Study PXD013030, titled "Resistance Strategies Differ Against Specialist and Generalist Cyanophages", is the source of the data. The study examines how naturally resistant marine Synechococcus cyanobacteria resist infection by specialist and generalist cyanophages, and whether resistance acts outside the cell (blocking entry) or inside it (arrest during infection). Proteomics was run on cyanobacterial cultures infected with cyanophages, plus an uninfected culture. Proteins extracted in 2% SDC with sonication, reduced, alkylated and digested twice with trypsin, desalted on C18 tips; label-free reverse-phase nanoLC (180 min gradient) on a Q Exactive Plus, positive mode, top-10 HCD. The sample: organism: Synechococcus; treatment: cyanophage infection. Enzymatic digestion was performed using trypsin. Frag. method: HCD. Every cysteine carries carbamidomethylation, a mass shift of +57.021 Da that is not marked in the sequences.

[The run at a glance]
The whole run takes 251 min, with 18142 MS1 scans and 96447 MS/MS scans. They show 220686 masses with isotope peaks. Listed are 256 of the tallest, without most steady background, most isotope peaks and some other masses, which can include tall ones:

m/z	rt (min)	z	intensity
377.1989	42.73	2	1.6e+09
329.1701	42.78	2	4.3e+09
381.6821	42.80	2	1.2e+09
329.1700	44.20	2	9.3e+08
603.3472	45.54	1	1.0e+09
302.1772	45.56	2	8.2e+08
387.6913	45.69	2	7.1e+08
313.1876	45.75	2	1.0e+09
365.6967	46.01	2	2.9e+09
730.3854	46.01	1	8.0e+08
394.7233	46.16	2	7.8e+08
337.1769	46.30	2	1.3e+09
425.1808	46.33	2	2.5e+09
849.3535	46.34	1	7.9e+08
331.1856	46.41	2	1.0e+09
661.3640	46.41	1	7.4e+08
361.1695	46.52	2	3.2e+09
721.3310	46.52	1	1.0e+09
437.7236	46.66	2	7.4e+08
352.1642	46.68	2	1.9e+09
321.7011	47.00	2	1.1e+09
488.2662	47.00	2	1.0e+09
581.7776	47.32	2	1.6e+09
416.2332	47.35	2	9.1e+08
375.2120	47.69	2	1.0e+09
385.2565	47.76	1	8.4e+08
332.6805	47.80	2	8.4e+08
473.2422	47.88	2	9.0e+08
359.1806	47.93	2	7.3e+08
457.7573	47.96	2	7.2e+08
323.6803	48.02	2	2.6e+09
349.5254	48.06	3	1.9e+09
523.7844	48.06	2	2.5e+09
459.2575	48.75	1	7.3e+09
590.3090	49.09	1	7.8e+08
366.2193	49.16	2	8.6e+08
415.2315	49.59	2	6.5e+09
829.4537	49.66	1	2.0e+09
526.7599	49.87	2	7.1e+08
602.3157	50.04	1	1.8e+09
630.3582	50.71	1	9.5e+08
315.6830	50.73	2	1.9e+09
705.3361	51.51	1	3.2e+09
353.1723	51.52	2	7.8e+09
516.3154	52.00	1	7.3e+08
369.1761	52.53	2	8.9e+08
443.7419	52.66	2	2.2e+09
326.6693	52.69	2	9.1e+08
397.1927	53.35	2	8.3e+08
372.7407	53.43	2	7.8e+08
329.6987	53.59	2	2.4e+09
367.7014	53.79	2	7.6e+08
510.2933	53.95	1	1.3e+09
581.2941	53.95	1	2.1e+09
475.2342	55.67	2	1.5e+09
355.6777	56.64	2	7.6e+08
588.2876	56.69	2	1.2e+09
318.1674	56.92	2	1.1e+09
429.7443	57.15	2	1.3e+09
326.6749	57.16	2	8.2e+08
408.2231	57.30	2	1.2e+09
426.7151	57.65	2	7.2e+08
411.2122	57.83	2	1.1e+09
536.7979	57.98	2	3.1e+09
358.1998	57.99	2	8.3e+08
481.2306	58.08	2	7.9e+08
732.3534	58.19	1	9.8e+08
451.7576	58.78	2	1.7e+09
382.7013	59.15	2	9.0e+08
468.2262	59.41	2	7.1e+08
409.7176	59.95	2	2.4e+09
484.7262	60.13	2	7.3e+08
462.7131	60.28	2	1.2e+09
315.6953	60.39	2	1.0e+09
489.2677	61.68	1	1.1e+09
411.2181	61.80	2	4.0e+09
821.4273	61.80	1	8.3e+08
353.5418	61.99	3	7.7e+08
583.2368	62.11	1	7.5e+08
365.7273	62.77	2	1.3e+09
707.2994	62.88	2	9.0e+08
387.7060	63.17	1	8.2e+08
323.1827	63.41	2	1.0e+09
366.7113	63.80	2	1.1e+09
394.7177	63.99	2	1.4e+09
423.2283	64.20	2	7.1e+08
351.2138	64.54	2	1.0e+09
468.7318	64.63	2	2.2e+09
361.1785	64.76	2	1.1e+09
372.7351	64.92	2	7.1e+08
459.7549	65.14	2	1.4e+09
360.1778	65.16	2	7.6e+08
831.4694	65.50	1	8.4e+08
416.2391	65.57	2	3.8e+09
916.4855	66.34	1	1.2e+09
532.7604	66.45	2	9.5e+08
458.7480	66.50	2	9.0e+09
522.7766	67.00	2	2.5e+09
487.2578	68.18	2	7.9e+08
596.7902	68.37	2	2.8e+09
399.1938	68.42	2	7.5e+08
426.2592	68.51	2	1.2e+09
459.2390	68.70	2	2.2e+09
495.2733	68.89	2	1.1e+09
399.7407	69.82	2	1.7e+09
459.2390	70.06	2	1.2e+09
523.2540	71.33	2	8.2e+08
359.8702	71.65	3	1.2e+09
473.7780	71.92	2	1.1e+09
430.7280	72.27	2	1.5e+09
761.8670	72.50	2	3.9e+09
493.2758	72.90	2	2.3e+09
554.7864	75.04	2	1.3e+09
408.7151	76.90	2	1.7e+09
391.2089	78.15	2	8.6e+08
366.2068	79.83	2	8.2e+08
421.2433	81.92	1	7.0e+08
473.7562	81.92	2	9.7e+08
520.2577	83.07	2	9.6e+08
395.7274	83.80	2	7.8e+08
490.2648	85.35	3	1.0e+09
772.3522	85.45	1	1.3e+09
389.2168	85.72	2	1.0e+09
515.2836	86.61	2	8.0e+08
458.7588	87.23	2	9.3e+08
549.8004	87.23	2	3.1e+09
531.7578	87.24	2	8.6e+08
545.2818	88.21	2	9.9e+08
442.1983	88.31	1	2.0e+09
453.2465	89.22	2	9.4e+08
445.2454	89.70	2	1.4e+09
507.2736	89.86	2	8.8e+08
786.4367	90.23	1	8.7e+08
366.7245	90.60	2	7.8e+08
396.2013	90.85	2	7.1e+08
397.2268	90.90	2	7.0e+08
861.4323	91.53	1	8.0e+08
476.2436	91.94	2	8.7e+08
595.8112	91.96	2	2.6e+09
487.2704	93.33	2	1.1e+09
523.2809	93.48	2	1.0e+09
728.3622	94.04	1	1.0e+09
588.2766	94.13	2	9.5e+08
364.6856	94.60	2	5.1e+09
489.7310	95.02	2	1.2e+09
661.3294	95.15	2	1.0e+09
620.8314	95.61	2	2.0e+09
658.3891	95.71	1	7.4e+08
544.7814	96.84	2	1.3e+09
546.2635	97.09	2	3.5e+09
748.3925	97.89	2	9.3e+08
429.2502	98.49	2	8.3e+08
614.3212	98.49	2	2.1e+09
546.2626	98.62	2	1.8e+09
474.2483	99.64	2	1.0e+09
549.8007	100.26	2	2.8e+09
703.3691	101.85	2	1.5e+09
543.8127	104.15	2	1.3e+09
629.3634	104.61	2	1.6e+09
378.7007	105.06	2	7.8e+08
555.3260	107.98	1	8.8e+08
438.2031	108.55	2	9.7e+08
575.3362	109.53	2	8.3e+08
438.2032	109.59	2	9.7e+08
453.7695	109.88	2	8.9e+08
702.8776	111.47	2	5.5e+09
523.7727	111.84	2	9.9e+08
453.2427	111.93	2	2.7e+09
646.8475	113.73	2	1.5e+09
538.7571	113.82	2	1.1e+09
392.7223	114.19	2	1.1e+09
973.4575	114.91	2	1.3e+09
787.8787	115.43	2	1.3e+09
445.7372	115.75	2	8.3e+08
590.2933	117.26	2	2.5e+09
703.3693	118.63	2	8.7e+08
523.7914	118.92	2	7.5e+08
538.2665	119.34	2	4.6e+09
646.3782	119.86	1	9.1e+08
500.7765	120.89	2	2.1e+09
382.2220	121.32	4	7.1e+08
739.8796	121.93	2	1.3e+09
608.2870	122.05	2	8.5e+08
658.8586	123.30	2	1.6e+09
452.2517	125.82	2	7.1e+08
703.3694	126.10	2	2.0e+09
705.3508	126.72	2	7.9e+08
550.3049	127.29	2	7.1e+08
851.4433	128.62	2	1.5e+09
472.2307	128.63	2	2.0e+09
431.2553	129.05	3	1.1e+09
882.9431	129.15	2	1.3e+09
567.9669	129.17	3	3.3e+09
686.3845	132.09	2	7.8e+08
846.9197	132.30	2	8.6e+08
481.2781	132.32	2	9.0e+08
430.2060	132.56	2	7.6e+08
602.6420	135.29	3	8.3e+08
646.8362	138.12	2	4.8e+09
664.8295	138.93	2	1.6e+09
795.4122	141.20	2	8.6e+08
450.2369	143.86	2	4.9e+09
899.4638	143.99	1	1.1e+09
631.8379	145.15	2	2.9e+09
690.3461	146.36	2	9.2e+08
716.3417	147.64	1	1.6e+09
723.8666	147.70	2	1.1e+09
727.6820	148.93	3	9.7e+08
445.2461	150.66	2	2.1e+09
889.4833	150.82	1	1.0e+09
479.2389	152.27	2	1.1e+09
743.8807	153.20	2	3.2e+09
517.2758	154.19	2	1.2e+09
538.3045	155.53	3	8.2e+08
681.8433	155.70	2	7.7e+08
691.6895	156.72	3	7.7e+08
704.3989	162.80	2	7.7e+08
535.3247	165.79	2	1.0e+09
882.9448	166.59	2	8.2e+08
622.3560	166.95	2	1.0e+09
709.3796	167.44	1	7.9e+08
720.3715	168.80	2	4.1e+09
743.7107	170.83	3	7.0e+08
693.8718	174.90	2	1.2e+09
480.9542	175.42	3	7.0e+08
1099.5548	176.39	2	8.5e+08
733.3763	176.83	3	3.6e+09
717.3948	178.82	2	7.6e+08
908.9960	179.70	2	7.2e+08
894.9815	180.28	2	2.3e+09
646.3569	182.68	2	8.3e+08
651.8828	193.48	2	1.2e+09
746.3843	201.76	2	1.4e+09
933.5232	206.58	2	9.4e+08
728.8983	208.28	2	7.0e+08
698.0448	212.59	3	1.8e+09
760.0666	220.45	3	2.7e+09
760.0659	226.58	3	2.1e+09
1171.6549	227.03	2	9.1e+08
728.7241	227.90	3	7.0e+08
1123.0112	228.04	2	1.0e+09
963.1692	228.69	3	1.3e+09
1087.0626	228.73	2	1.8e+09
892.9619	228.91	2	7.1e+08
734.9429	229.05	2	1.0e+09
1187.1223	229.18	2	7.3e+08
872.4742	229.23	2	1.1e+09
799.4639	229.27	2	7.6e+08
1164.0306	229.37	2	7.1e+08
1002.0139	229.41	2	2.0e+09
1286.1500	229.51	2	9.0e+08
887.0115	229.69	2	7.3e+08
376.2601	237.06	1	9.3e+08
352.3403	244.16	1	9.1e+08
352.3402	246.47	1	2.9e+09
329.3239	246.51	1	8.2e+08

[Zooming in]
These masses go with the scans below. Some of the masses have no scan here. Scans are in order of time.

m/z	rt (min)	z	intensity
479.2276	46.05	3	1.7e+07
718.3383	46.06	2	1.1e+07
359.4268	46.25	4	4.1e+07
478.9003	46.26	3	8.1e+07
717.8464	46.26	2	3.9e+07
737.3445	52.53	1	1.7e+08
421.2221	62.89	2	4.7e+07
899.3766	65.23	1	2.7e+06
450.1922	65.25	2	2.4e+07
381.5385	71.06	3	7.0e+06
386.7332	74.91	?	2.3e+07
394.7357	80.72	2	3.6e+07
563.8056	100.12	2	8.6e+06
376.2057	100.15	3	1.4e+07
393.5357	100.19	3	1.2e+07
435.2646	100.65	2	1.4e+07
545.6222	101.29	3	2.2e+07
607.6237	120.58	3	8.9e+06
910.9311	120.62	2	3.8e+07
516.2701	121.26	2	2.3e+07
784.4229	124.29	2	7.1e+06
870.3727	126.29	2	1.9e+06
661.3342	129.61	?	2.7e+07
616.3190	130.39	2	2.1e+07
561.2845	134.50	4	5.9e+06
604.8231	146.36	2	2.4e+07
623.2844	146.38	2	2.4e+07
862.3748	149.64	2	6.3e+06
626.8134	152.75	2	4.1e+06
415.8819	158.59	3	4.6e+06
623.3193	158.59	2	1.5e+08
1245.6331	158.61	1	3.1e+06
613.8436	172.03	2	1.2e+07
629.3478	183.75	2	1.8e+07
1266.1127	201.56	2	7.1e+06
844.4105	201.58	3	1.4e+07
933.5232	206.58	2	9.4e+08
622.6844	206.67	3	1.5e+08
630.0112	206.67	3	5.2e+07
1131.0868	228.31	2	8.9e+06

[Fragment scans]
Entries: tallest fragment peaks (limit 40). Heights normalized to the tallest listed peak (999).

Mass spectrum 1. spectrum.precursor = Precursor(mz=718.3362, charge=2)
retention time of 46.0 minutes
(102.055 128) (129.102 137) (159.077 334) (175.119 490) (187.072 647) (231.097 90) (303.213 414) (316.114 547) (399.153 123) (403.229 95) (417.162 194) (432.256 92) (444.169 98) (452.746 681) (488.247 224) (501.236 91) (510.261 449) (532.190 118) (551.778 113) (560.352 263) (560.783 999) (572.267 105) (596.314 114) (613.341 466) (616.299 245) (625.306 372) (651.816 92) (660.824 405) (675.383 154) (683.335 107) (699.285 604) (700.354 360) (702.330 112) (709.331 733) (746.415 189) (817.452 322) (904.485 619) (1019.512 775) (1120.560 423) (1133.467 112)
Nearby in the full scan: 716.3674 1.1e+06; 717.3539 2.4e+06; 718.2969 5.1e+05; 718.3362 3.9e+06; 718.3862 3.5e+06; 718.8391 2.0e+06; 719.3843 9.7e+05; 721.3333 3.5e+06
Best candidate: DAETN(deam)ASADKEKR 0.98
Ions assigned: 560.783 y10++; 1019.512 y9; 709.331 precursor-H2O++; 452.746 y8++; 187.072 b2; 904.485 y8; 316.114 b3; 175.119 y1; 510.261 y9++; 1120.560 y10; 303.213 y2; 660.824 y12++; 625.306 y11++; 159.077 a2; 560.352 y4; 616.299 y11-H2O++; 417.162 b4; 746.415 y6; 675.383 y5; 102.055 immonium E; 399.153 b4-H2O; 532.190 b5; 551.778 y10-H2O++; 1133.467 b11; 651.816 y12-H2O++; 432.256 y3; 231.097 ET internal

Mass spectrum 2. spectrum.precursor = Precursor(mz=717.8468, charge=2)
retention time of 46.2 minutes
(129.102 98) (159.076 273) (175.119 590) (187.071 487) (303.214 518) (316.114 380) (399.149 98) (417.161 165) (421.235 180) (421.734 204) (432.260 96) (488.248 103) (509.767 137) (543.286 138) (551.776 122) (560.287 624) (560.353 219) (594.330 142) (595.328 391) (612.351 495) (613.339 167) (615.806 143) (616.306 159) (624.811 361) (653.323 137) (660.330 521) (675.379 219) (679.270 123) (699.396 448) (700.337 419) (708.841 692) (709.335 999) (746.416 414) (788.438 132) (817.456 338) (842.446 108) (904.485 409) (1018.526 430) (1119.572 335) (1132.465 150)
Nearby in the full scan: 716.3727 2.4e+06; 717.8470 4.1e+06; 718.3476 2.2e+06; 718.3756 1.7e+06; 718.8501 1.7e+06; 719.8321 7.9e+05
Compared with scan 1, this peptide measures about 0.98 Da lighter. Recurring here: scan 1's b4, y1, y2, y3, y4, y5, y6 and y8. Shifted by that mass, divided by the ion's charge: scan 1's b11 to 1132.465, y9 to 1018.526, y9++ to 509.767, y10 to 1119.572, y10++ to 560.287.
Best candidate: DAETNASADKEKR 0.98
Ions assigned: 709.335 precursor-NH3++; 708.841 precursor-H2O++; 560.287 y10++; 175.119 y1; 660.330 y12++; 303.214 y2; 187.071 b2; 1018.526 y9; 746.416 y6; 904.485 y8; 316.114 b3; 624.811 y11++; 1119.572 y10; 159.076 a2; 560.353 y4; 675.379 y5; 417.161 b4; 616.306 y11-H2O++ M+1; 1132.465 b11; 615.806 y11-H2O++; 509.767 y9++; 551.776 y10-NH3++; 399.149 b4-H2O; 432.260 y3

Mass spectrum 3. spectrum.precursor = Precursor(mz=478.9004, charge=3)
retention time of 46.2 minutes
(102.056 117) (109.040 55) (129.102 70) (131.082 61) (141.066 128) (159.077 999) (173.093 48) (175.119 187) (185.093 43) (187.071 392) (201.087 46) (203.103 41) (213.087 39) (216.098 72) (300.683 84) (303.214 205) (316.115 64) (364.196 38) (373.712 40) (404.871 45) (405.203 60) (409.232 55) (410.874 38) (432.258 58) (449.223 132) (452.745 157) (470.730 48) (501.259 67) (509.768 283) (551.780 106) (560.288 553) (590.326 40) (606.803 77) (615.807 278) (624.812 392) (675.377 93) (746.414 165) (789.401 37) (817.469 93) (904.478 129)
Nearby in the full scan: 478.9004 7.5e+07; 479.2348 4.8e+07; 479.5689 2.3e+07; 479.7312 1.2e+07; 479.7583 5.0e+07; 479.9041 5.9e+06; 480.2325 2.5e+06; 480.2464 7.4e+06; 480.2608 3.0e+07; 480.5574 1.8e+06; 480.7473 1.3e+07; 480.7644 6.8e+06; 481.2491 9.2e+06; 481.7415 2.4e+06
Same neutral mass as scan 2, in a different charge state and at about the same time. Recurring here: scan 2's y2, y3, y5, y6, y8, y9++, y10++ and y11++.
Best candidate: DAETNASADKEKR 0.99
Ions assigned: 159.077 a2; 560.288 y10++; 187.071 b2; 624.812 y11++; 509.768 y9++; 615.807 y11-H2O++; 303.214 y2; 175.119 y1; 746.414 y6; 452.745 y8++; 904.478 y8; 102.056 immonium E; 551.780 y10-NH3++; 675.377 y5; 216.098 TN internal; 501.259 y9-NH3++; 316.115 b3; 432.258 y3; 173.093 AE-CO internal; 201.087 AE internal; 373.712 y6++

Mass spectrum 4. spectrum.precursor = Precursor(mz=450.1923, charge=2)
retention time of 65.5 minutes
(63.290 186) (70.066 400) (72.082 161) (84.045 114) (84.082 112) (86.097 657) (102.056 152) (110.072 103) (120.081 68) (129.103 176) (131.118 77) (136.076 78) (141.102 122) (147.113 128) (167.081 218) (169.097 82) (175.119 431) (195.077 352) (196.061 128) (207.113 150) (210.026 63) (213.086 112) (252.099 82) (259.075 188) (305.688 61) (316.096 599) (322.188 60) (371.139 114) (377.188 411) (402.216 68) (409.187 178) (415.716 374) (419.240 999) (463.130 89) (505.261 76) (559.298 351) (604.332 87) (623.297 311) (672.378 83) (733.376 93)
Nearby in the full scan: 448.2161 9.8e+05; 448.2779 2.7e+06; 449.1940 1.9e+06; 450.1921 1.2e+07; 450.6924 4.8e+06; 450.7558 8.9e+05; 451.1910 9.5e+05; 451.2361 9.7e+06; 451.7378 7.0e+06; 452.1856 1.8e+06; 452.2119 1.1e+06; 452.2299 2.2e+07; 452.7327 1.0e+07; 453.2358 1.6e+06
Best candidate: EM(ox)GM(ox)PFR 0.99
Ions assigned: 419.240 y3; 316.096 b3-H2O; 175.119 y1; 70.066 immonium P; 559.298 y5-CH4SO; 623.297 y5; 259.075 b2-H2O; 102.056 a1; 84.045 immonium E-H2O; 213.086 b2-CH4SO; 463.130 b4-H2O; 120.081 immonium F; 402.216 y3-NH3; 322.188 y2

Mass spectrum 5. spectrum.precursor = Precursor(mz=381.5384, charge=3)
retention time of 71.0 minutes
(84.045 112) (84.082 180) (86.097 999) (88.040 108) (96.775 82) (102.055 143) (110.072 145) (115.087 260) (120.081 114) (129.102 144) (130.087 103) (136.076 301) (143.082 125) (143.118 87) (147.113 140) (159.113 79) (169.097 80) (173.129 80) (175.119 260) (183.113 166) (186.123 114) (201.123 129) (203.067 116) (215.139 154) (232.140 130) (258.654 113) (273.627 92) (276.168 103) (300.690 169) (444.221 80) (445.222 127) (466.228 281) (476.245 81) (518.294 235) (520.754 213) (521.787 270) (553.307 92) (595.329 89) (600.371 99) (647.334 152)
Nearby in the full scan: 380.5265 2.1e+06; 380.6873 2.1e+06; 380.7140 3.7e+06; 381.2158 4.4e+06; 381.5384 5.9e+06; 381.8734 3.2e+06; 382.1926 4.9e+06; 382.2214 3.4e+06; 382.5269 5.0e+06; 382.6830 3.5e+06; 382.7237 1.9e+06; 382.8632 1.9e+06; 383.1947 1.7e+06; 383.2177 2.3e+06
Best candidate: AAEVILHSM(ox)R 0.55
Ions assigned: 86.097 immonium L/I; 115.087 a2; 175.119 y1; 110.072 immonium H; 102.055 immonium E; 143.082 b2; 84.045 immonium E-H2O; 273.627 y4++; 595.329 y5-CH4SO

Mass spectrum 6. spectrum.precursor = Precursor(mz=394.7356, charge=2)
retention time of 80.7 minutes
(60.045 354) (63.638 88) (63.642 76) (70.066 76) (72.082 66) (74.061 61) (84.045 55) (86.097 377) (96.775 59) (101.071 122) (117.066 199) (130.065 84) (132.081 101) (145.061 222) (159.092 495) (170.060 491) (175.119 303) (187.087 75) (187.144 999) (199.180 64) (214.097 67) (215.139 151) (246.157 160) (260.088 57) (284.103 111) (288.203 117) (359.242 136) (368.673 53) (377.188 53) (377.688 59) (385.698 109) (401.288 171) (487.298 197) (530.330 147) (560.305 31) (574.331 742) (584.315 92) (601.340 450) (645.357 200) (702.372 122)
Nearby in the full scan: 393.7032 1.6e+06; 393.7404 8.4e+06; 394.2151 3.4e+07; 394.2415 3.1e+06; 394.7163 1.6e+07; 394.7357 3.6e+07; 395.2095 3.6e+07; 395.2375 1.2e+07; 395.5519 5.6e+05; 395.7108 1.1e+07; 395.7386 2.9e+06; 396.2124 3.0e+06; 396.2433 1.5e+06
Best candidate: unknown

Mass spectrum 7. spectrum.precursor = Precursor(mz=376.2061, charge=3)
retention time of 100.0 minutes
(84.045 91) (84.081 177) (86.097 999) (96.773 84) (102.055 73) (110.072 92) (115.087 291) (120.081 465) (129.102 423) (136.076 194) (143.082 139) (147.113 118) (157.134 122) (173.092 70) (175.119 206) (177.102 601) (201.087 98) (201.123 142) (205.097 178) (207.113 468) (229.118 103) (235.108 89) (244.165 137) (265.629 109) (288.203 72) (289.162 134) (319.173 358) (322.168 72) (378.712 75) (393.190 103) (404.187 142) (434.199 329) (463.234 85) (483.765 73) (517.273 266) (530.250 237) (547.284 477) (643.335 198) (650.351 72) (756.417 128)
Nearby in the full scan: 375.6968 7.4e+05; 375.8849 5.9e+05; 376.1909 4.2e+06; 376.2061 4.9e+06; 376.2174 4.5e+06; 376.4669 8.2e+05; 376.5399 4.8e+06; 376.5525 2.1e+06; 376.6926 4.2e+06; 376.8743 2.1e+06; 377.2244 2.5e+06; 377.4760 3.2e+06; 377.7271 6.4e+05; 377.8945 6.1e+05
Best candidate: AAEVILHSMR 0.99
Ions assigned: 86.097 immonium L/I; 115.087 a2; 530.250 y4; 175.119 y1; 643.335 y5; 143.082 b2; 756.417 y6; 265.629 y4++; 393.190 y3; 110.072 immonium H; 84.045 immonium E-H2O; 378.712 y6++; 102.055 immonium E; 483.765 y8-H2O++; 322.168 y5++

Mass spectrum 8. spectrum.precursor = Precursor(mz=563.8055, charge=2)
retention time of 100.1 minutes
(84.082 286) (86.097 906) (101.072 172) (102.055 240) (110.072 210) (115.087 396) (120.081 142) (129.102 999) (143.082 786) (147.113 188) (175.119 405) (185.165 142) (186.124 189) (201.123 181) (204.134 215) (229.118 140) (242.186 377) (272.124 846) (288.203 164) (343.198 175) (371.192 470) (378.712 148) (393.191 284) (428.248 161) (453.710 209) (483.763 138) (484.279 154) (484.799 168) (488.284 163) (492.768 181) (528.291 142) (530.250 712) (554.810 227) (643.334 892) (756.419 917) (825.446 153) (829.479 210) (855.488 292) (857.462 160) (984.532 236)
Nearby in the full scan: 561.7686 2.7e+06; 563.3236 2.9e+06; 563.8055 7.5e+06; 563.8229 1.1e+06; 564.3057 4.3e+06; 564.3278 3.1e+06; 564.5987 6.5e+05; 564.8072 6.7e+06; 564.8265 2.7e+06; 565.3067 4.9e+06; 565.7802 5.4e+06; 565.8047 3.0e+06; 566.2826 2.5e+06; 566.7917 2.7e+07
The same neutral mass as scan 7, at another charge and at about the same time. Shared peaks include that scan's b2, y1, y3, y4, y5, y6 and y6++.
Best candidate: AAEVILHSMR 0.99
Ions assigned: 756.419 y6; 86.097 immonium L/I; 643.334 y5; 272.124 b3; 143.082 b2; 530.250 y4; 371.192 b4; 175.119 y1; 115.087 a2; 855.488 y7; 393.191 y3; 102.055 immonium E; 984.532 y8; 110.072 immonium H; 492.768 y8++; 201.123 EV-CO internal; 343.198 a4; 428.248 y7++; 484.279 b5; 378.712 y6++; 528.291 y9++; 229.118 EV internal; 483.763 y8-H2O++

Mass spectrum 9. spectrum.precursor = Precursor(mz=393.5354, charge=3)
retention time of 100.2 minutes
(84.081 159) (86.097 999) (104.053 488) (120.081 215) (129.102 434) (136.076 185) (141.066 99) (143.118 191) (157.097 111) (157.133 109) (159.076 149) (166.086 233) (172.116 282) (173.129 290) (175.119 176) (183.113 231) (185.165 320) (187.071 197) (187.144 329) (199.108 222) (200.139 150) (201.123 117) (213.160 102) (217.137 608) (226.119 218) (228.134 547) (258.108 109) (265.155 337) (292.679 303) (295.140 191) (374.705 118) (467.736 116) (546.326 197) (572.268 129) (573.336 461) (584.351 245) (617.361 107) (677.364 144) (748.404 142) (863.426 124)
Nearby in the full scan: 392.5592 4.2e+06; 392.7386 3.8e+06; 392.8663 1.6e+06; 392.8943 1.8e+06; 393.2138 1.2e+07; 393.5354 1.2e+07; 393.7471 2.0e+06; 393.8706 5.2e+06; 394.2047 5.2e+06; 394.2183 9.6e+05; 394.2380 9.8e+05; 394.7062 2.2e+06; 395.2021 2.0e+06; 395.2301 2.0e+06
Best candidate: MIADAMDKVGK 0.99
Ions assigned: 86.097 immonium L/I; 217.137 a2; 104.053 immonium M; 129.102 y1-H2O; 265.155 y5-NH3++; 546.326 y5; 84.081 immonium K-NH3; 677.364 y6; 748.404 y7; 863.426 y8; 374.705 y7++; 467.736 y9++; 258.108 ADA internal

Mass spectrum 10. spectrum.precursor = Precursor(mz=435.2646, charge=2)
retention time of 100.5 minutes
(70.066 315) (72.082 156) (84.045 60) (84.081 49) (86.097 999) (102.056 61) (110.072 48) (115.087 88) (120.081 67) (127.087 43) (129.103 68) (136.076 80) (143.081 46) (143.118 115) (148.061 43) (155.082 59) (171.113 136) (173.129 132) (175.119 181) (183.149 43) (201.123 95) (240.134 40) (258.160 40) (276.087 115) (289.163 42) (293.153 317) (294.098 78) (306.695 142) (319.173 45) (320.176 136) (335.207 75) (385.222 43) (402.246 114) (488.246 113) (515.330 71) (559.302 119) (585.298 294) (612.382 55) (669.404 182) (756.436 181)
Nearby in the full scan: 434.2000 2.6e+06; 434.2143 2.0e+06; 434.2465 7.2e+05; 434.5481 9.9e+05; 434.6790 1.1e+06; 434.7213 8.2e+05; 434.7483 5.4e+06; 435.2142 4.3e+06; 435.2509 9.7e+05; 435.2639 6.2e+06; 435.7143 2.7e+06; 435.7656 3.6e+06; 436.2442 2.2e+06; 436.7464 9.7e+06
Best candidate: SLGPILNR 0.65; else SIGPILNR 0.35
Ions assigned for the leading candidate: 86.097 immonium L/I; 70.066 immonium P; 669.404 y6; 175.119 y1; 306.695 y5++; 171.113 LG internal; 173.129 a2; 143.118 LG-CO internal; 402.246 y3; 201.123 b2; 335.207 y6++; 515.330 y4; 155.082 GP internal; 612.382 y5; 385.222 y3-NH3; 127.087 GP-CO internal; 289.163 y2; 240.134 b3-H2O

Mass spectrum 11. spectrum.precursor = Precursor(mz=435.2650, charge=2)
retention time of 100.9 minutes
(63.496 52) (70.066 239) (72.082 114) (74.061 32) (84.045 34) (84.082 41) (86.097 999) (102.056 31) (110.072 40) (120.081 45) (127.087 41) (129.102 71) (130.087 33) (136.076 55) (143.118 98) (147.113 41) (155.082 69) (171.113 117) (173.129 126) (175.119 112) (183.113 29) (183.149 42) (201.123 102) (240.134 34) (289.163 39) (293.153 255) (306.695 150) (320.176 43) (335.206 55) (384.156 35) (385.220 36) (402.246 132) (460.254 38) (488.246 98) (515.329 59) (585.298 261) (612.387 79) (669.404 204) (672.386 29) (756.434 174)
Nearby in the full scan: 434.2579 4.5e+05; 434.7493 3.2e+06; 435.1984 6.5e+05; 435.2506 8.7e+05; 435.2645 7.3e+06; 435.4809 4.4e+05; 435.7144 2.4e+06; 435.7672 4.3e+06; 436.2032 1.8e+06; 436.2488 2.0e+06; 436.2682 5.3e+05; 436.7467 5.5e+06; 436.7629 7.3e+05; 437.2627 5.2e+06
Best candidate: SLGPILNR 0.65; else SIGPILNR 0.35
Ions assigned for the leading candidate: 86.097 immonium L/I; 70.066 immonium P; 669.404 y6; 306.695 y5++; 402.246 y3; 173.129 a2; 171.113 LG internal; 175.119 y1; 201.123 b2; 143.118 LG-CO internal; 612.387 y5; 155.082 GP internal; 515.329 y4; 335.206 y6++; 127.087 GP-CO internal; 289.163 y2; 385.220 y3-NH3; 240.134 b3-H2O; 183.113 b2-H2O

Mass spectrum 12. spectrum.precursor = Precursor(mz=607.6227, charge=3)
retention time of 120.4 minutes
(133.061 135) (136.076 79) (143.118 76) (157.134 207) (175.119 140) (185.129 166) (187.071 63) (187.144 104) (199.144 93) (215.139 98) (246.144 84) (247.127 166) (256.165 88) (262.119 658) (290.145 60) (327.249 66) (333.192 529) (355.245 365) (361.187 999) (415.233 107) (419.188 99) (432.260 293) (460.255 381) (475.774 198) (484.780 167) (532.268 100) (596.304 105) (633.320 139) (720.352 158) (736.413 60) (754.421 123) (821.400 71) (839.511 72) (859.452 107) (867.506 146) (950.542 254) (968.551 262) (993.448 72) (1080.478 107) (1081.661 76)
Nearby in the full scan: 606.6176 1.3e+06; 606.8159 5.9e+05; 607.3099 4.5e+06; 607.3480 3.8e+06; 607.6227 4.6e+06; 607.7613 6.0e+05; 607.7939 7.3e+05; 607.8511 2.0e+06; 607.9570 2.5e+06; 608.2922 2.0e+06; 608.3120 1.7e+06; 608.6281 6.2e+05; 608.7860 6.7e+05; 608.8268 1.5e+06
Best candidate: ALAAGQ(deam)EVSGDTSTLEDR 0.85; else ALAAGQEVSGDTSTLEDR with an M+1 precursor 0.05
Ions assigned for the leading candidate: 157.134 a2; 185.129 b2; 720.352 y6; 175.119 y1; 633.320 y5; 1080.478 y10; 532.268 y4; 419.188 y3; 256.165 b3; 993.448 y9; 821.400 y7; 290.145 y2

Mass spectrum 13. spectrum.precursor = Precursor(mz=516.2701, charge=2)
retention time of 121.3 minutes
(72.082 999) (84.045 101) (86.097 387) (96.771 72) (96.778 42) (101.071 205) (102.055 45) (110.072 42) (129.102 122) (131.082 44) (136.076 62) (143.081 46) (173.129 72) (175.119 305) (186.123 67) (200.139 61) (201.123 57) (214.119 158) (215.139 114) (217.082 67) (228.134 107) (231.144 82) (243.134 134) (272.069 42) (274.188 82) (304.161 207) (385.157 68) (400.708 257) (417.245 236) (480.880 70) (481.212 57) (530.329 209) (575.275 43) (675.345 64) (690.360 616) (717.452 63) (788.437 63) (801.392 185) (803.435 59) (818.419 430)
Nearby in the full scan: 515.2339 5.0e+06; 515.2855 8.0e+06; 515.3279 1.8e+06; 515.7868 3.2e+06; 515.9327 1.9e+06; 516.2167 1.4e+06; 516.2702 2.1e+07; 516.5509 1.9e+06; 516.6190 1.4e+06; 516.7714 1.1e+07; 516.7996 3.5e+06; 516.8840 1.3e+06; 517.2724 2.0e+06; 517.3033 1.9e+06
Best candidate: GGVQCILER 0.99
Ions assigned: 72.082 immonium V; 690.360 y5; 818.419 y6; 86.097 immonium L/I; 175.119 y1; 400.708 y6-H2O++; 417.245 y3; 530.329 y4; 304.161 y2; 101.071 immonium Q; 801.392 y6-NH3; 214.119 b3; 243.134 LE internal; 215.139 LE-CO internal; 228.134 VQ internal; 84.045 immonium E-H2O; 186.123 a3; 200.139 VQ-CO internal; 102.055 immonium E

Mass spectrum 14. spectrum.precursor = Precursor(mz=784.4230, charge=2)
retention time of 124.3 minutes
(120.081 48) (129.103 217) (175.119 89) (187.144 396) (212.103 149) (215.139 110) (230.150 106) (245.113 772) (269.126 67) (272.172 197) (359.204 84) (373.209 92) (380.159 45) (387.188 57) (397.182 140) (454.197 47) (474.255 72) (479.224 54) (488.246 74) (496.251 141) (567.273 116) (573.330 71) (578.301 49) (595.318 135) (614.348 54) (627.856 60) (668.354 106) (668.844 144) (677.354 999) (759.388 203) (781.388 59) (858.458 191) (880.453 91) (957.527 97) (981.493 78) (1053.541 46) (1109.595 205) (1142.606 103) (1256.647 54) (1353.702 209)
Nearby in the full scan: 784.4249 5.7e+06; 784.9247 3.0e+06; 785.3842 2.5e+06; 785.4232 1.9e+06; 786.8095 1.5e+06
Best candidate: TLPNGQVVGEVTKPE 0.99
Ions assigned: 677.354 y13++; 245.113 y2; 187.144 a2; 1353.702 y13; 759.388 y7; 858.458 y8; 212.103 PN internal; 668.844 y13-NH3++; 496.251 PNGQV internal; 397.182 PNGQ internal; 595.318 PNGQVV internal; 215.139 b2; 230.150 TK internal; 668.354 y13-H2O++; 1142.606 y11; 957.527 y9; 373.209 y3; 474.255 y4; 573.330 y5; 269.126 PNG internal; 387.188 GEVT internal; 1256.647 y12

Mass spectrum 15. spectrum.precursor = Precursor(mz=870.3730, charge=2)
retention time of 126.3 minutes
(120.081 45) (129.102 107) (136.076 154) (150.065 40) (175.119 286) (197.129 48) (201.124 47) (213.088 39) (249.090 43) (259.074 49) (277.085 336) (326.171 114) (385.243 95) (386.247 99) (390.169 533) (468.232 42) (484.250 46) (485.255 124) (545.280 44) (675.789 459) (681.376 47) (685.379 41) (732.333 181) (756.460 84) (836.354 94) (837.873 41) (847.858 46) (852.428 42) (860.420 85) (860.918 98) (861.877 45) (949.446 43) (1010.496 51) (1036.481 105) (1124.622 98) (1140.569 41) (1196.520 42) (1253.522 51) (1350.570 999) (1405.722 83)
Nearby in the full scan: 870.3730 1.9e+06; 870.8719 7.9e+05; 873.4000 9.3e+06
Best candidate: M(ox)ELPGCSLCMGNQAR 0.99
Ions assigned: 1350.570 y12; 390.169 b3; 675.789 y12++; 277.085 b2; 175.119 y1; 732.333 y13++; 326.171 b3-CH4SO; 1036.481 y9; 836.354 y7; 1253.522 y11; 259.074 b2-H2O; 201.124 SL internal; 545.280 y5; 249.090 a2; 949.446 y8; 213.088 b2-CH4SO

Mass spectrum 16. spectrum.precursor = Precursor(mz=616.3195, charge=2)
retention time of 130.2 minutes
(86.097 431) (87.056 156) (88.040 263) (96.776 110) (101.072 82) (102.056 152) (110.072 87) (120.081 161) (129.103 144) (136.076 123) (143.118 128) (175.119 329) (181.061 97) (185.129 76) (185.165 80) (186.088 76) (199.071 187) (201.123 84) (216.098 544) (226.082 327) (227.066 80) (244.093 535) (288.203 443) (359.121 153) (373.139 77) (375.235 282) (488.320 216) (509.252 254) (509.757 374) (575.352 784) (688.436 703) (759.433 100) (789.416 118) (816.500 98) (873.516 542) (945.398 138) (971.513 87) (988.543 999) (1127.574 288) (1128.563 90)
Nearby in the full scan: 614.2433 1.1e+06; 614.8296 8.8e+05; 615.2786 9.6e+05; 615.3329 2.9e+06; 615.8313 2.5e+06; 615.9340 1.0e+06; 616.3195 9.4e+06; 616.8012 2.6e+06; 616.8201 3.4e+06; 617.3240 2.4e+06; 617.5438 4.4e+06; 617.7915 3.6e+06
Best candidate: NEDGQLSLSIR 0.99
Ions assigned: 988.543 y9; 575.352 y5; 688.436 y6; 216.098 a2; 873.516 y8; 244.093 b2; 288.203 y2; 86.097 immonium L/I; 175.119 y1; 226.082 b2-H2O; 375.235 y3; 88.040 immonium D; 488.320 y4; 87.056 a1; 359.121 b3; 102.056 immonium E; 816.500 y7; 971.513 y9-NH3; 201.123 LS internal; 101.072 immonium Q; 227.066 b2-NH3; 186.088 GQ internal

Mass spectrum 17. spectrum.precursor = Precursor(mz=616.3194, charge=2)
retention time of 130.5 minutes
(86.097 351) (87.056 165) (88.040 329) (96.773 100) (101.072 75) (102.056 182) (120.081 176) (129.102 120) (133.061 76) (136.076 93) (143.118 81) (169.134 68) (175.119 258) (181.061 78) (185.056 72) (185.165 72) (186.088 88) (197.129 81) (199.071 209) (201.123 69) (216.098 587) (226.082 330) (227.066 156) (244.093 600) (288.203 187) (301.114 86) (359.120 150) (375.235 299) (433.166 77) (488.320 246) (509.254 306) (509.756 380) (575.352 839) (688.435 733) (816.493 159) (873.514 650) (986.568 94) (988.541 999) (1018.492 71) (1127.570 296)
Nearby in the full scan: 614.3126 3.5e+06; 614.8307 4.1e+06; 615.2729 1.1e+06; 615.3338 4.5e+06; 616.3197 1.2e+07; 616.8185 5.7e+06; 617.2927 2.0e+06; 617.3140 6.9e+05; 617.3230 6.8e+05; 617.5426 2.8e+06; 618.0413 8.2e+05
Same precursor as scan 16 and at about the same time. Recurring here: scan 16's y2, y3, y4, y5, y6, y7, y8 and y9.
Best candidate: NEDGQLSLSIR 0.99
Ions assigned: 988.541 y9; 575.352 y5; 688.435 y6; 873.514 y8; 244.093 b2; 216.098 a2; 86.097 immonium L/I; 226.082 b2-H2O; 88.040 immonium D; 375.235 y3; 175.119 y1; 488.320 y4; 288.203 y2; 102.056 immonium E; 87.056 a1; 816.493 y7; 227.066 b2-NH3; 359.120 b3; 186.088 GQ internal; 301.114 DGQ internal; 101.072 immonium Q; 201.123 LS internal

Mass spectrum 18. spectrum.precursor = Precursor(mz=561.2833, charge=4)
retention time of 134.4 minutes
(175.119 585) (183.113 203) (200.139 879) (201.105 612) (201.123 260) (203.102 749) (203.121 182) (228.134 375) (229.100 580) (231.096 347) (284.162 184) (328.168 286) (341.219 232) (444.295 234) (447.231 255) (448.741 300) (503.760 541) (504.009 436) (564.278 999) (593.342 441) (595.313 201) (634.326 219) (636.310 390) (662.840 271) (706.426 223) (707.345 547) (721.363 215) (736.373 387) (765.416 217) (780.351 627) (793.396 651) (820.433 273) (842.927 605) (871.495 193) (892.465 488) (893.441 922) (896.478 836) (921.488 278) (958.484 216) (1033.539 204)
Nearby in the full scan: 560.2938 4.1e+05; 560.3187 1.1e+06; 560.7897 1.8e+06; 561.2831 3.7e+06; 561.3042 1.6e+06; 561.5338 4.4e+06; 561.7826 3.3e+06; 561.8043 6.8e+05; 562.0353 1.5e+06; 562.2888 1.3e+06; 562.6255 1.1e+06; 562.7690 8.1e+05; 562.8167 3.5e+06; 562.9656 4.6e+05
Best candidate: TEPMVVNFGPHHPSMHGVLR 0.99
Ions assigned: 896.478 y8; 203.102 a2; 793.396 y14++; 842.927 y15++; 175.119 y1; 503.760 y18++++; 892.465 y16++; 504.009 y18++++ M+1; 736.373 y13++; 231.096 b2; 448.741 y8++; 328.168 PMV internal; 662.840 y12++; 444.295 y4; 634.326 y11++; 1033.539 y9; 595.313 y16+++

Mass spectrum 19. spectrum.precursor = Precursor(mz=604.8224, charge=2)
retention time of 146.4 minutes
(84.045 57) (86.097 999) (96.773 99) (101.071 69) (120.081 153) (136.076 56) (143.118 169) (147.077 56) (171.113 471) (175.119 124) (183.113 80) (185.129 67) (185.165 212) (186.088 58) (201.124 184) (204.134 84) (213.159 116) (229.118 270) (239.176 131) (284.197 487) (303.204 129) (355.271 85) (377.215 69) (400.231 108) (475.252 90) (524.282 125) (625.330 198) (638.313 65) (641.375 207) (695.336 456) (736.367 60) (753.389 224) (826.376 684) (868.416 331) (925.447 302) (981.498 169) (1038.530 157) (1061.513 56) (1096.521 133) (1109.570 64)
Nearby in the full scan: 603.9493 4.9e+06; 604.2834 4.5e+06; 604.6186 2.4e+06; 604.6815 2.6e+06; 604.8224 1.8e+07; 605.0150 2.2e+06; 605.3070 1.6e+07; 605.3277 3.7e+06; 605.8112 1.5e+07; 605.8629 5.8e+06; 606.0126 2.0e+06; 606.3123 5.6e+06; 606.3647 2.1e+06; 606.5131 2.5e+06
Best candidate: VALVMGYGDVGK 0.99
Ions assigned: 86.097 immonium L/I; 826.376 y8; 284.197 b3; 171.113 b2; 695.336 y7; 925.447 y9; 185.165 LV-CO internal; 143.118 a2; 1038.530 y10; 303.204 y3; 213.159 LV internal; 475.252 y5; 204.134 y2; 185.129 AL internal; 638.313 y6; 1109.570 y11; 136.076 immonium Y
Another precursor seems to contribute: LDLDQTFTTR, 2+, precursor 605.31. Ions: 175.119 y1; 229.118 b2; 377.215 y3; 524.282 y4; 625.330 y5; 753.389 y6; 868.416 y7; 981.498 y8; 1096.521 y9

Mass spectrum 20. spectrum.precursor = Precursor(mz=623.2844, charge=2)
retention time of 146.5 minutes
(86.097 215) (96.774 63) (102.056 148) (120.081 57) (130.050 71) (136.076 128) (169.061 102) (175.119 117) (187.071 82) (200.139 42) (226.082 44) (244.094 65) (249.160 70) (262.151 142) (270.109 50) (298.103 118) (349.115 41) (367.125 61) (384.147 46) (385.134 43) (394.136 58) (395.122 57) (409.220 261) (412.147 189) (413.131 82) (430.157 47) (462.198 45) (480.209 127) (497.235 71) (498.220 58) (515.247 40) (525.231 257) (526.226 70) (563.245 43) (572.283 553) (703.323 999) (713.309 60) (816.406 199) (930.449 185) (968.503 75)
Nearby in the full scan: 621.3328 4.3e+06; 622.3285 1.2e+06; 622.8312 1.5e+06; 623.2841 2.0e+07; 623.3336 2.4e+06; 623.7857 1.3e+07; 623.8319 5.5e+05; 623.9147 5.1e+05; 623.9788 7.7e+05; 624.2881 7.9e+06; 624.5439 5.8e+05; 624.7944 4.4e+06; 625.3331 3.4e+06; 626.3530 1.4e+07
Best candidate: EGENIM(ox)YFAR 0.75; else EGENLM(ox)YFAR 0.25
Ions assigned for the leading candidate: 703.323 y5; 525.231 b5-H2O; 86.097 immonium L/I; 816.406 y6; 412.147 b4-H2O; 930.449 y7; 102.056 a1; 136.076 immonium Y; 298.103 b3-H2O; 175.119 y1; 169.061 b2-H2O; 413.131 b4-NH3; 187.071 b2; 244.094 EN internal; 120.081 immonium F; 430.157 b4; 226.082 EN-H2O internal

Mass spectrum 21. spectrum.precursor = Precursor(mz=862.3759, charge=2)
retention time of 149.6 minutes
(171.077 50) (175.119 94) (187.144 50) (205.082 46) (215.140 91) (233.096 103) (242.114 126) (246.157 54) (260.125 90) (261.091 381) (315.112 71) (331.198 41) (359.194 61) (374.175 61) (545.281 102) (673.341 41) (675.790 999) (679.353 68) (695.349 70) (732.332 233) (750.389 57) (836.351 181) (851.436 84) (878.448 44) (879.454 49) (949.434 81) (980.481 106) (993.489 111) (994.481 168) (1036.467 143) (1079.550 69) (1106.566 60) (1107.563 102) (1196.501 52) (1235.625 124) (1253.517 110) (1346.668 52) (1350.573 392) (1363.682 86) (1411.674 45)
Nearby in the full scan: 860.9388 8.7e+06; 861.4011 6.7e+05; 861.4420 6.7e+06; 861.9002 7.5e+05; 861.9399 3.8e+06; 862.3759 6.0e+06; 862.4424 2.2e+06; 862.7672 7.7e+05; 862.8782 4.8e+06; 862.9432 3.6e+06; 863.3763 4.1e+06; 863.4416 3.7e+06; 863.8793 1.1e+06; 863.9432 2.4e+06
Relative to scan 15, the neutral mass is about 15.99 Da lighter. Recurring here: that scan's y5, y7, y8, y9, y11, y12, y12++ and y13++. Moved by the same mass: scan 15's b2 to 261.091, b3 to 374.175.
Best candidate: MELPGCSLCMGNQAR 0.99
Ions assigned: 675.790 y12++; 1350.573 y12; 261.091 b2; 732.332 y13++; 836.351 y7; 1036.467 y9; 1253.517 y11; 233.096 a2; 545.281 y5; 175.119 y1; 949.434 y8; 315.112 PGC internal; 374.175 b3; 246.157 y2; 1196.501 y10

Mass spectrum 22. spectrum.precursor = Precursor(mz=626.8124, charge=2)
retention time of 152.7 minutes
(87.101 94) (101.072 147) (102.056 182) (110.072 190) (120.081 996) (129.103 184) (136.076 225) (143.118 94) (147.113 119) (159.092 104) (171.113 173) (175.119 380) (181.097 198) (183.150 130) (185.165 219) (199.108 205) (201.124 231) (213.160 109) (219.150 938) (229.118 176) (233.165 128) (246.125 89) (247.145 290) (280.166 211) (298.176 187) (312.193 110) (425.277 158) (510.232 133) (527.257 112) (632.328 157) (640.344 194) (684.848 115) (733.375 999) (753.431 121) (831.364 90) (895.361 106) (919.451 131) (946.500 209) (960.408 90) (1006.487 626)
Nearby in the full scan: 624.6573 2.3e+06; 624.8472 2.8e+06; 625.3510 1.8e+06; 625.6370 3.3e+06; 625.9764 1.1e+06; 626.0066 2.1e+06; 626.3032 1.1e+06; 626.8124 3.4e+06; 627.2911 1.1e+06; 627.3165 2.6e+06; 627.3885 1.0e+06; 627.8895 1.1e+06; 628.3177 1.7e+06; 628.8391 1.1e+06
Best candidate: FVSWTGEALDK 0.99
Ions assigned: 733.375 y7; 120.081 immonium F; 219.150 a2; 1006.487 y9; 247.145 b2; 201.124 LD-CO internal; 129.103 y1-H2O; 102.056 immonium E; 229.118 LD internal; 632.328 y6; 919.451 y8; 147.113 y1; 159.092 immonium W

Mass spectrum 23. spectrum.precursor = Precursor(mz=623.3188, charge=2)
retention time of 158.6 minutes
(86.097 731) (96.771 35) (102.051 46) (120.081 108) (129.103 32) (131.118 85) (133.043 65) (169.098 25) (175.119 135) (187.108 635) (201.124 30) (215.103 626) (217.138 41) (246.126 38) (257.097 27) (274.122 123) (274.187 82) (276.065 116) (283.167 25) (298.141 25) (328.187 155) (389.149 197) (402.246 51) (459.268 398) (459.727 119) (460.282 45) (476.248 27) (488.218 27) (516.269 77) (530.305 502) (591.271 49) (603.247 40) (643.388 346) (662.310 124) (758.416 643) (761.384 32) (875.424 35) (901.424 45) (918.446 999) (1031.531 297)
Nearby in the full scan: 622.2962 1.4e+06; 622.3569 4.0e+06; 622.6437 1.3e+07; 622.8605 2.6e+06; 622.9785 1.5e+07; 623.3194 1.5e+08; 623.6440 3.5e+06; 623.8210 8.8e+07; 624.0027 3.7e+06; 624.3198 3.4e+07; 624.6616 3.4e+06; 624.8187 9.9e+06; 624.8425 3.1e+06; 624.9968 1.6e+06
Best candidate: DVICDLAGQVR 0.99
Ions assigned: 918.446 y8; 86.097 immonium L/I; 758.416 y7; 187.108 a2; 215.103 b2; 530.305 y5; 459.268 y4; 643.388 y6; 1031.531 y9; 389.149 ICD internal; 328.187 b3; 175.119 y1; 274.122 IC internal; 459.727 y8++; 276.065 CD internal; 274.187 y2; 516.269 y9++; 133.043 immonium C(cam); 402.246 y3; 901.424 y8-NH3; 603.247 b5; 246.126 IC-CO internal; 488.218 b4

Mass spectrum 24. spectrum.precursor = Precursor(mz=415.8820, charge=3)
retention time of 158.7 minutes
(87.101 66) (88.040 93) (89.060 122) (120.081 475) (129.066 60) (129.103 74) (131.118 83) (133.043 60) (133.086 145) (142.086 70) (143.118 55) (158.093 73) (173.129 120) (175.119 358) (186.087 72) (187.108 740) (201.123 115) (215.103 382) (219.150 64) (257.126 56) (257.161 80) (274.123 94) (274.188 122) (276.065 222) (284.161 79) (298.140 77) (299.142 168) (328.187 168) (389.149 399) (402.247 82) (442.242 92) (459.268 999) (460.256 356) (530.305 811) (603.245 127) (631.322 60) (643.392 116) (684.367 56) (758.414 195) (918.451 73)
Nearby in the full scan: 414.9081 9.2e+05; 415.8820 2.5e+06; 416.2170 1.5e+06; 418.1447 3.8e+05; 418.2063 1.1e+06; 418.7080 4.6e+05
The same neutral mass as scan 23, at another charge and at about the same time. The peaks in common include scan 23's y1, y2, y3, y4, y5, y6, y7 and y8.
Best candidate: DVICDLAGQVR 0.99
Ions assigned: 459.268 y4; 530.305 y5; 187.108 a2; 389.149 ICD internal; 215.103 b2; 175.119 y1; 276.065 CD internal; 758.414 y7; 328.187 b3; 603.245 b5; 274.188 y2; 643.392 y6; 274.123 IC internal; 88.040 a1; 442.242 y4-NH3; 402.247 y3; 257.161 y2-NH3; 918.451 y8; 158.093 y1-NH3; 186.087 GQ internal; 129.066 AG internal; 133.043 immonium C(cam); 257.126 AGQ internal

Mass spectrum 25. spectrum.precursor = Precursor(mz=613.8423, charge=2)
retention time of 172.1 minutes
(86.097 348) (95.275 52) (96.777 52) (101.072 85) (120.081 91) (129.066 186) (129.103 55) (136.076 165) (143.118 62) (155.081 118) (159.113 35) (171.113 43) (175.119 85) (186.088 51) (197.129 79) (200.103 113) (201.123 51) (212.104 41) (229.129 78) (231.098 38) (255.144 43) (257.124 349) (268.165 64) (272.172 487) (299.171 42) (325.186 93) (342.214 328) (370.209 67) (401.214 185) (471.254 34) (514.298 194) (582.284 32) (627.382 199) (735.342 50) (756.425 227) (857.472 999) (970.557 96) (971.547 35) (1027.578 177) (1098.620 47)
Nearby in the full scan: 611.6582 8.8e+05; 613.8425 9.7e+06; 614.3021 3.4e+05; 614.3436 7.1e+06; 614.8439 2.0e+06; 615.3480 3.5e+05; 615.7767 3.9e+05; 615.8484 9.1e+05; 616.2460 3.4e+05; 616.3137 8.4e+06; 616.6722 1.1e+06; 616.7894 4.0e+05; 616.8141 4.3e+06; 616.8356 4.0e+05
Best candidate: GAAGITELLEPR 0.99
Ions assigned: 857.472 y7; 272.172 y2; 257.124 b4; 86.097 immonium L/I; 342.214 a5; 756.425 y6; 627.382 y5; 514.298 y4; 129.066 b2; 401.214 y3; 1027.578 y9; 200.103 b3; 970.557 y8; 101.072 a2; 175.119 y1; 229.129 a4; 370.209 b5; 143.118 GI-CO internal; 1098.620 y10; 171.113 GI internal; 255.144 y2-NH3; 231.098 TE internal; 471.254 b6; 582.284 b7-H2O

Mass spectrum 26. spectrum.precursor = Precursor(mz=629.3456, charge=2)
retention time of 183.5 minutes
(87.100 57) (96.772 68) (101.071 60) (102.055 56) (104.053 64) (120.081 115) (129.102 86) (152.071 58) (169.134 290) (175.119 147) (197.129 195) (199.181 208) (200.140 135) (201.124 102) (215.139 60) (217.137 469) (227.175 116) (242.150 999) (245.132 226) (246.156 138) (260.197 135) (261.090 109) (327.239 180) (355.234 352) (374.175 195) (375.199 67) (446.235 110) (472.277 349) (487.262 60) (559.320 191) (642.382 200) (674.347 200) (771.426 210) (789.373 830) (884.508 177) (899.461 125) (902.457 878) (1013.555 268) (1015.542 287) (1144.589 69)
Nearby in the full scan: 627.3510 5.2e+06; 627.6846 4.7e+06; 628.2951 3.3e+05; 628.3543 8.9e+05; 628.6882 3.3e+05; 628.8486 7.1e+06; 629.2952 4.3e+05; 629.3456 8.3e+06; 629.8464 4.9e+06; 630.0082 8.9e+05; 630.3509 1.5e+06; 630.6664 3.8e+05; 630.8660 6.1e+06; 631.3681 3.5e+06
Best candidate: IMEIEGLPDLK 0.99
Ions assigned: 217.137 a2; 472.277 y4; 1013.555 y9; 245.132 b2; 771.426 y7; 642.382 y6; 374.175 b3; 884.508 y8; 260.197 y2; 129.102 y1-H2O; 1144.589 y10; 104.053 immonium M; 487.262 b4; 102.055 immonium E

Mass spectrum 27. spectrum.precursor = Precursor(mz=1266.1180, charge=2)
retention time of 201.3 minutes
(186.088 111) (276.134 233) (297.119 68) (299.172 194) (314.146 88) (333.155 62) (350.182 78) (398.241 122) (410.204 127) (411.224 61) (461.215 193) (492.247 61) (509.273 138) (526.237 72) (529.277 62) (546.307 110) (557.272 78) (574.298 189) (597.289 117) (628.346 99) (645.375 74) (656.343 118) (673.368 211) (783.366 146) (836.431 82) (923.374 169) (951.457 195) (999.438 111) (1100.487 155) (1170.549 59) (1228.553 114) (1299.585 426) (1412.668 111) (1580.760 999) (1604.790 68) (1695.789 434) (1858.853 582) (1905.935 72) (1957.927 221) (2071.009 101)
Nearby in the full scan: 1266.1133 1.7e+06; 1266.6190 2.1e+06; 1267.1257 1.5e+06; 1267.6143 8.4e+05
Best candidate: FQGQLVYDPAIAQTSEWADYTK 0.99
Ions assigned: 1580.760 y14; 1858.853 y16; 1695.789 y15; 1299.585 y11; 276.134 b2; 1957.927 y17; 673.368 b6; 951.457 b8; 299.172 GQL internal; 461.215 b4; 574.298 b5; 1100.487 y9; 783.366 y6; 398.241 GQLV internal; 656.343 b6-NH3; 597.289 y5; 1228.553 y10; 186.088 QG internal; 999.438 y8; 1412.668 y12; 546.307 a5; 2071.009 y18; 314.146 QGQ internal; 836.431 b7; 557.272 b5-NH3; 645.375 a6; 333.155 b3; 411.224 y3

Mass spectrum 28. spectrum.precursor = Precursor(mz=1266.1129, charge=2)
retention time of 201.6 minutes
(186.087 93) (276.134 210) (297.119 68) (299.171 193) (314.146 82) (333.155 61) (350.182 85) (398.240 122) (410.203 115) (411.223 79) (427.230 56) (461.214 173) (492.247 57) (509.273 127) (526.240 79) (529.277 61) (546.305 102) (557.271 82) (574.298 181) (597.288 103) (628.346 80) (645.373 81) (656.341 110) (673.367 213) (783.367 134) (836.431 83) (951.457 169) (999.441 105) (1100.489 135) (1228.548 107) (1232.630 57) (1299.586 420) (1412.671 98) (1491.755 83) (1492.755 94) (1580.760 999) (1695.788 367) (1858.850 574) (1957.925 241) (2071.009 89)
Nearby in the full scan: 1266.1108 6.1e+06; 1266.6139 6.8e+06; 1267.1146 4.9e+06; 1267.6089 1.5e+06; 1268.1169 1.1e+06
Same precursor as scan 27 and at about the same time. Recurring here: scan 27's y10, y11, y12, y14, y15, y16, y17 and y18.
Best candidate: FQGQLVYDPAIAQTSEWADYTK 0.99
Ions assigned: 1580.760 y14; 1858.850 y16; 1299.586 y11; 1695.788 y15; 1957.925 y17; 673.367 b6; 276.134 b2; 299.171 GQL internal; 574.298 b5; 461.214 b4; 951.457 b8; 1100.489 y9; 783.367 y6; 398.240 GQLV internal; 656.341 b6-NH3; 1228.548 y10; 999.441 y8; 597.288 y5; 546.305 a5; 1412.671 y12; 186.087 QG internal; 2071.009 y18; 836.431 b7; 314.146 QGQ internal; 557.271 b5-NH3; 645.373 a6; 411.223 y3; 333.155 b3; 1232.630 b11; 427.230 QGQL internal

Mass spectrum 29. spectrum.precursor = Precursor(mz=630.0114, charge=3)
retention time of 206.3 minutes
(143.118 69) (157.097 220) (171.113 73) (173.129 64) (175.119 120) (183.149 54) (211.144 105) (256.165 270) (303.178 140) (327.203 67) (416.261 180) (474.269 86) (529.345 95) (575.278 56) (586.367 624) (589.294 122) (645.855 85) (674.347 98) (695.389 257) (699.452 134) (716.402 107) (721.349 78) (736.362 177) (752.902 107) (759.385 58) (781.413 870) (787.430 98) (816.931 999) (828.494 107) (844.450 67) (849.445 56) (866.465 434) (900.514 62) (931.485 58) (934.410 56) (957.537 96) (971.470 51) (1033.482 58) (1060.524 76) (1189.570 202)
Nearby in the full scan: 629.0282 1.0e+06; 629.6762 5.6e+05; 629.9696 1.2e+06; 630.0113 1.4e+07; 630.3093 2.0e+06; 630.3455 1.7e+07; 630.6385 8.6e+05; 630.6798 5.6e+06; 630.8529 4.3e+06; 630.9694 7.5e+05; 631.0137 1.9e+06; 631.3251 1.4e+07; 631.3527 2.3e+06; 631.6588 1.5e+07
Best candidate: GVVAGDRPQRLAETLQR with a sodium ion in place of a proton (+21.982 Da) (unlocalised) 0.90
Ions assigned: 816.931 y14++; 781.413 y13++; 866.465 y15++; 256.165 b3; 695.389 y11++; 157.097 b2; 416.261 y3; 303.178 y2; 175.119 y1; 752.902 y12++; 171.113 VA internal; 143.118 VA-CO internal; 327.203 b4

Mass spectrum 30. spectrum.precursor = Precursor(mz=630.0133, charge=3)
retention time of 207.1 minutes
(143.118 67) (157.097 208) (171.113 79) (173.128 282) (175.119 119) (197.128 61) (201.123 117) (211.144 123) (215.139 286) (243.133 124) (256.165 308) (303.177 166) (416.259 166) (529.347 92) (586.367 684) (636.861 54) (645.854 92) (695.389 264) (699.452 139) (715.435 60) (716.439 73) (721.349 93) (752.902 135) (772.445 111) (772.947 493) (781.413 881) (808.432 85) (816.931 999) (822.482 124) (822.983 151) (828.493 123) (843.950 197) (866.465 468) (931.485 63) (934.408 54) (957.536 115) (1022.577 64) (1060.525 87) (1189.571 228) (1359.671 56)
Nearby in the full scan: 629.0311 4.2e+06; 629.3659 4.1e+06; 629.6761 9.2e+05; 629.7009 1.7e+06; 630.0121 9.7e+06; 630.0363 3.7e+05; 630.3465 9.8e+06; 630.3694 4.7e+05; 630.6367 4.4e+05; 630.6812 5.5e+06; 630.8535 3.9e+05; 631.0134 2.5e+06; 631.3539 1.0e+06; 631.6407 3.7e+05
Best candidate: GVVAGDRPQRLAETLQR + a sodium ion in place of a proton (+21.982 Da) (site open) 0.40
Ions assigned: 816.931 y14++; 781.413 y13++; 866.465 y15++; 256.165 b3; 215.139 TL internal; 157.097 b2; 303.177 y2; 416.259 y3; 752.902 y12++; 175.119 y1; 171.113 VA internal; 143.118 VA-CO internal; 197.128 TL-H2O internal

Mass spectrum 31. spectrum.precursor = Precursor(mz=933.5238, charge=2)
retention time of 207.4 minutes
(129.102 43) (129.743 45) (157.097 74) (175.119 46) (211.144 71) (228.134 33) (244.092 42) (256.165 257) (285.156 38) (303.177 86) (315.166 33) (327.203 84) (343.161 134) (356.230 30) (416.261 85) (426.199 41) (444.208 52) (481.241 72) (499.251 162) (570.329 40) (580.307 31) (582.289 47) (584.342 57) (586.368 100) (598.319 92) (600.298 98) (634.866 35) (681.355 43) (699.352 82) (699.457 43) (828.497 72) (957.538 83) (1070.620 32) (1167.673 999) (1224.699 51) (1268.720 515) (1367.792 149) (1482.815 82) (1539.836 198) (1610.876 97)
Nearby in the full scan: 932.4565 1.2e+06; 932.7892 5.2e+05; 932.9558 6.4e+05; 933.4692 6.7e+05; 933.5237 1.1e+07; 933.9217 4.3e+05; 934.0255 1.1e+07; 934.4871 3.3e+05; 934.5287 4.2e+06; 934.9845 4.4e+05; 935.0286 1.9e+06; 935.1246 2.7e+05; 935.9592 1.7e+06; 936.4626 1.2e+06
Relative to scan 29, this peptide measures about 21.98 Da lighter. Shared peaks include scan 29's b2, b3, b4, y1, y2 and y3.
Best candidate: GVVAGDRPQRLAETLQR 0.99
Ions assigned: 256.165 b3; 1539.836 y13; 499.251 b6; 1367.792 y11; 343.161 VAGD internal; 1610.876 y14; 303.177 y2; 416.261 y3; 327.203 b4; 1482.815 y12; 157.097 b2; 481.241 b6-H2O; 175.119 y1; 129.102 a2; 244.092 AGD internal; 228.134 VAG internal

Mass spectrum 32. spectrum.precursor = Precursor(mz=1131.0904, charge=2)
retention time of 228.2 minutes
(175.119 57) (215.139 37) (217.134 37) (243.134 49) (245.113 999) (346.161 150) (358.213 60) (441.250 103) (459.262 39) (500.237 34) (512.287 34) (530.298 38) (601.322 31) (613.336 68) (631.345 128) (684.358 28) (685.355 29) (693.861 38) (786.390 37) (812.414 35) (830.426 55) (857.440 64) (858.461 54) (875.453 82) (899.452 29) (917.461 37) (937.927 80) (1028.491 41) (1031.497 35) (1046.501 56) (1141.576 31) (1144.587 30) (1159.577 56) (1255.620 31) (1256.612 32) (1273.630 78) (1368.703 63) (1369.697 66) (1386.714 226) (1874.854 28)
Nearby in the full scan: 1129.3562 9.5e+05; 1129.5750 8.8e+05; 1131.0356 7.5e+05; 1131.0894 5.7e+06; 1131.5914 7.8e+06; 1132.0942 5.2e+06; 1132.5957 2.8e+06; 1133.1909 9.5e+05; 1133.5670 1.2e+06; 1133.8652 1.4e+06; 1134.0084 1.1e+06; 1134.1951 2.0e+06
Best candidate: IELSSATQSEINLPFITATPE 0.99
Ions assigned: 245.113 y2; 1386.714 b13; 346.161 y3; 631.345 PFITAT internal; 875.453 y8; 1273.630 b12; 1369.697 b13-NH3; 857.440 y8-H2O; 1368.703 b13-H2O; 358.213 LPF internal; 1046.501 b10; 1159.577 b11; 830.426 b8; 243.134 b2; 1028.491 b10-H2O; 459.262 PFIT internal; 530.298 PFITA internal; 917.461 b9; 215.139 a2; 812.414 b8-H2O; 500.237 y5-H2O; 1256.612 b12-NH3; 1255.620 b12-H2O; 1141.576 b11-H2O; 601.322 b6; 899.452 b9-H2O; 684.358 b7-H2O

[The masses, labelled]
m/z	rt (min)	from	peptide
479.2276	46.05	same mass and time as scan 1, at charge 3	DAETN(deam)ASADKEKR
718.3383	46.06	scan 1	DAETN(deam)ASADKEKR
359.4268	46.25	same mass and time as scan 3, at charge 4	DAETNASADKEKR
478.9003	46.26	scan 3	DAETNASADKEKR
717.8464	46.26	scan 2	DAETNASADKEKR
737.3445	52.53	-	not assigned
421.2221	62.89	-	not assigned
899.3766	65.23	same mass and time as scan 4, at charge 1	EM(ox)GM(ox)PFR
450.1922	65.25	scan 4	EM(ox)GM(ox)PFR
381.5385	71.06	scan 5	AAEVILHSM(ox)R (uncertain)
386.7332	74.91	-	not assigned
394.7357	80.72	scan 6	not assigned
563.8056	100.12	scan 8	AAEVILHSMR
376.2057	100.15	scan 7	AAEVILHSMR
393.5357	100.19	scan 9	MIADAMDKVGK
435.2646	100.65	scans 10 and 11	SLGPILNR (I or L uncertain)
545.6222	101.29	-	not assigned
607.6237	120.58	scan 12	ALAAGQ(deam)EVSGDTSTLEDR
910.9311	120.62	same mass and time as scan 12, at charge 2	ALAAGQ(deam)EVSGDTSTLEDR
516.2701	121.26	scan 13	GGVQCILER
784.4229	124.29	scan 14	TLPNGQVVGEVTKPE
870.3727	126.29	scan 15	M(ox)ELPGCSLCMGNQAR
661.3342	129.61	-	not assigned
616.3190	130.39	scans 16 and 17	NEDGQLSLSIR
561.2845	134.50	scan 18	TEPMVVNFGPHHPSMHGVLR
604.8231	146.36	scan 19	VALVMGYGDVGK
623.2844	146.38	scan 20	EGENIM(ox)YFAR (I or L uncertain)
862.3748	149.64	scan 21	MELPGCSLCMGNQAR
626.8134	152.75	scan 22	FVSWTGEALDK
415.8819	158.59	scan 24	DVICDLAGQVR
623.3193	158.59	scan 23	DVICDLAGQVR
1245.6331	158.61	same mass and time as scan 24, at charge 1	DVICDLAGQVR
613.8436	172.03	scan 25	GAAGITELLEPR
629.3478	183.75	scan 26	IMEIEGLPDLK
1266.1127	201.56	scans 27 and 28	FQGQLVYDPAIAQTSEWADYTK
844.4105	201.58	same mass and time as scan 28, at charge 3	FQGQLVYDPAIAQTSEWADYTK
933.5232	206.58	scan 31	GVVAGDRPQRLAETLQR
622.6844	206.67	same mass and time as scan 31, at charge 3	GVVAGDRPQRLAETLQR
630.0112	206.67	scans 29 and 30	GVVAGDRPQRLAETLQR and a sodium ion in place of a proton (+21.982 Da), position not fixed by the fragments
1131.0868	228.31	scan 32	IELSSATQSEINLPFITATPE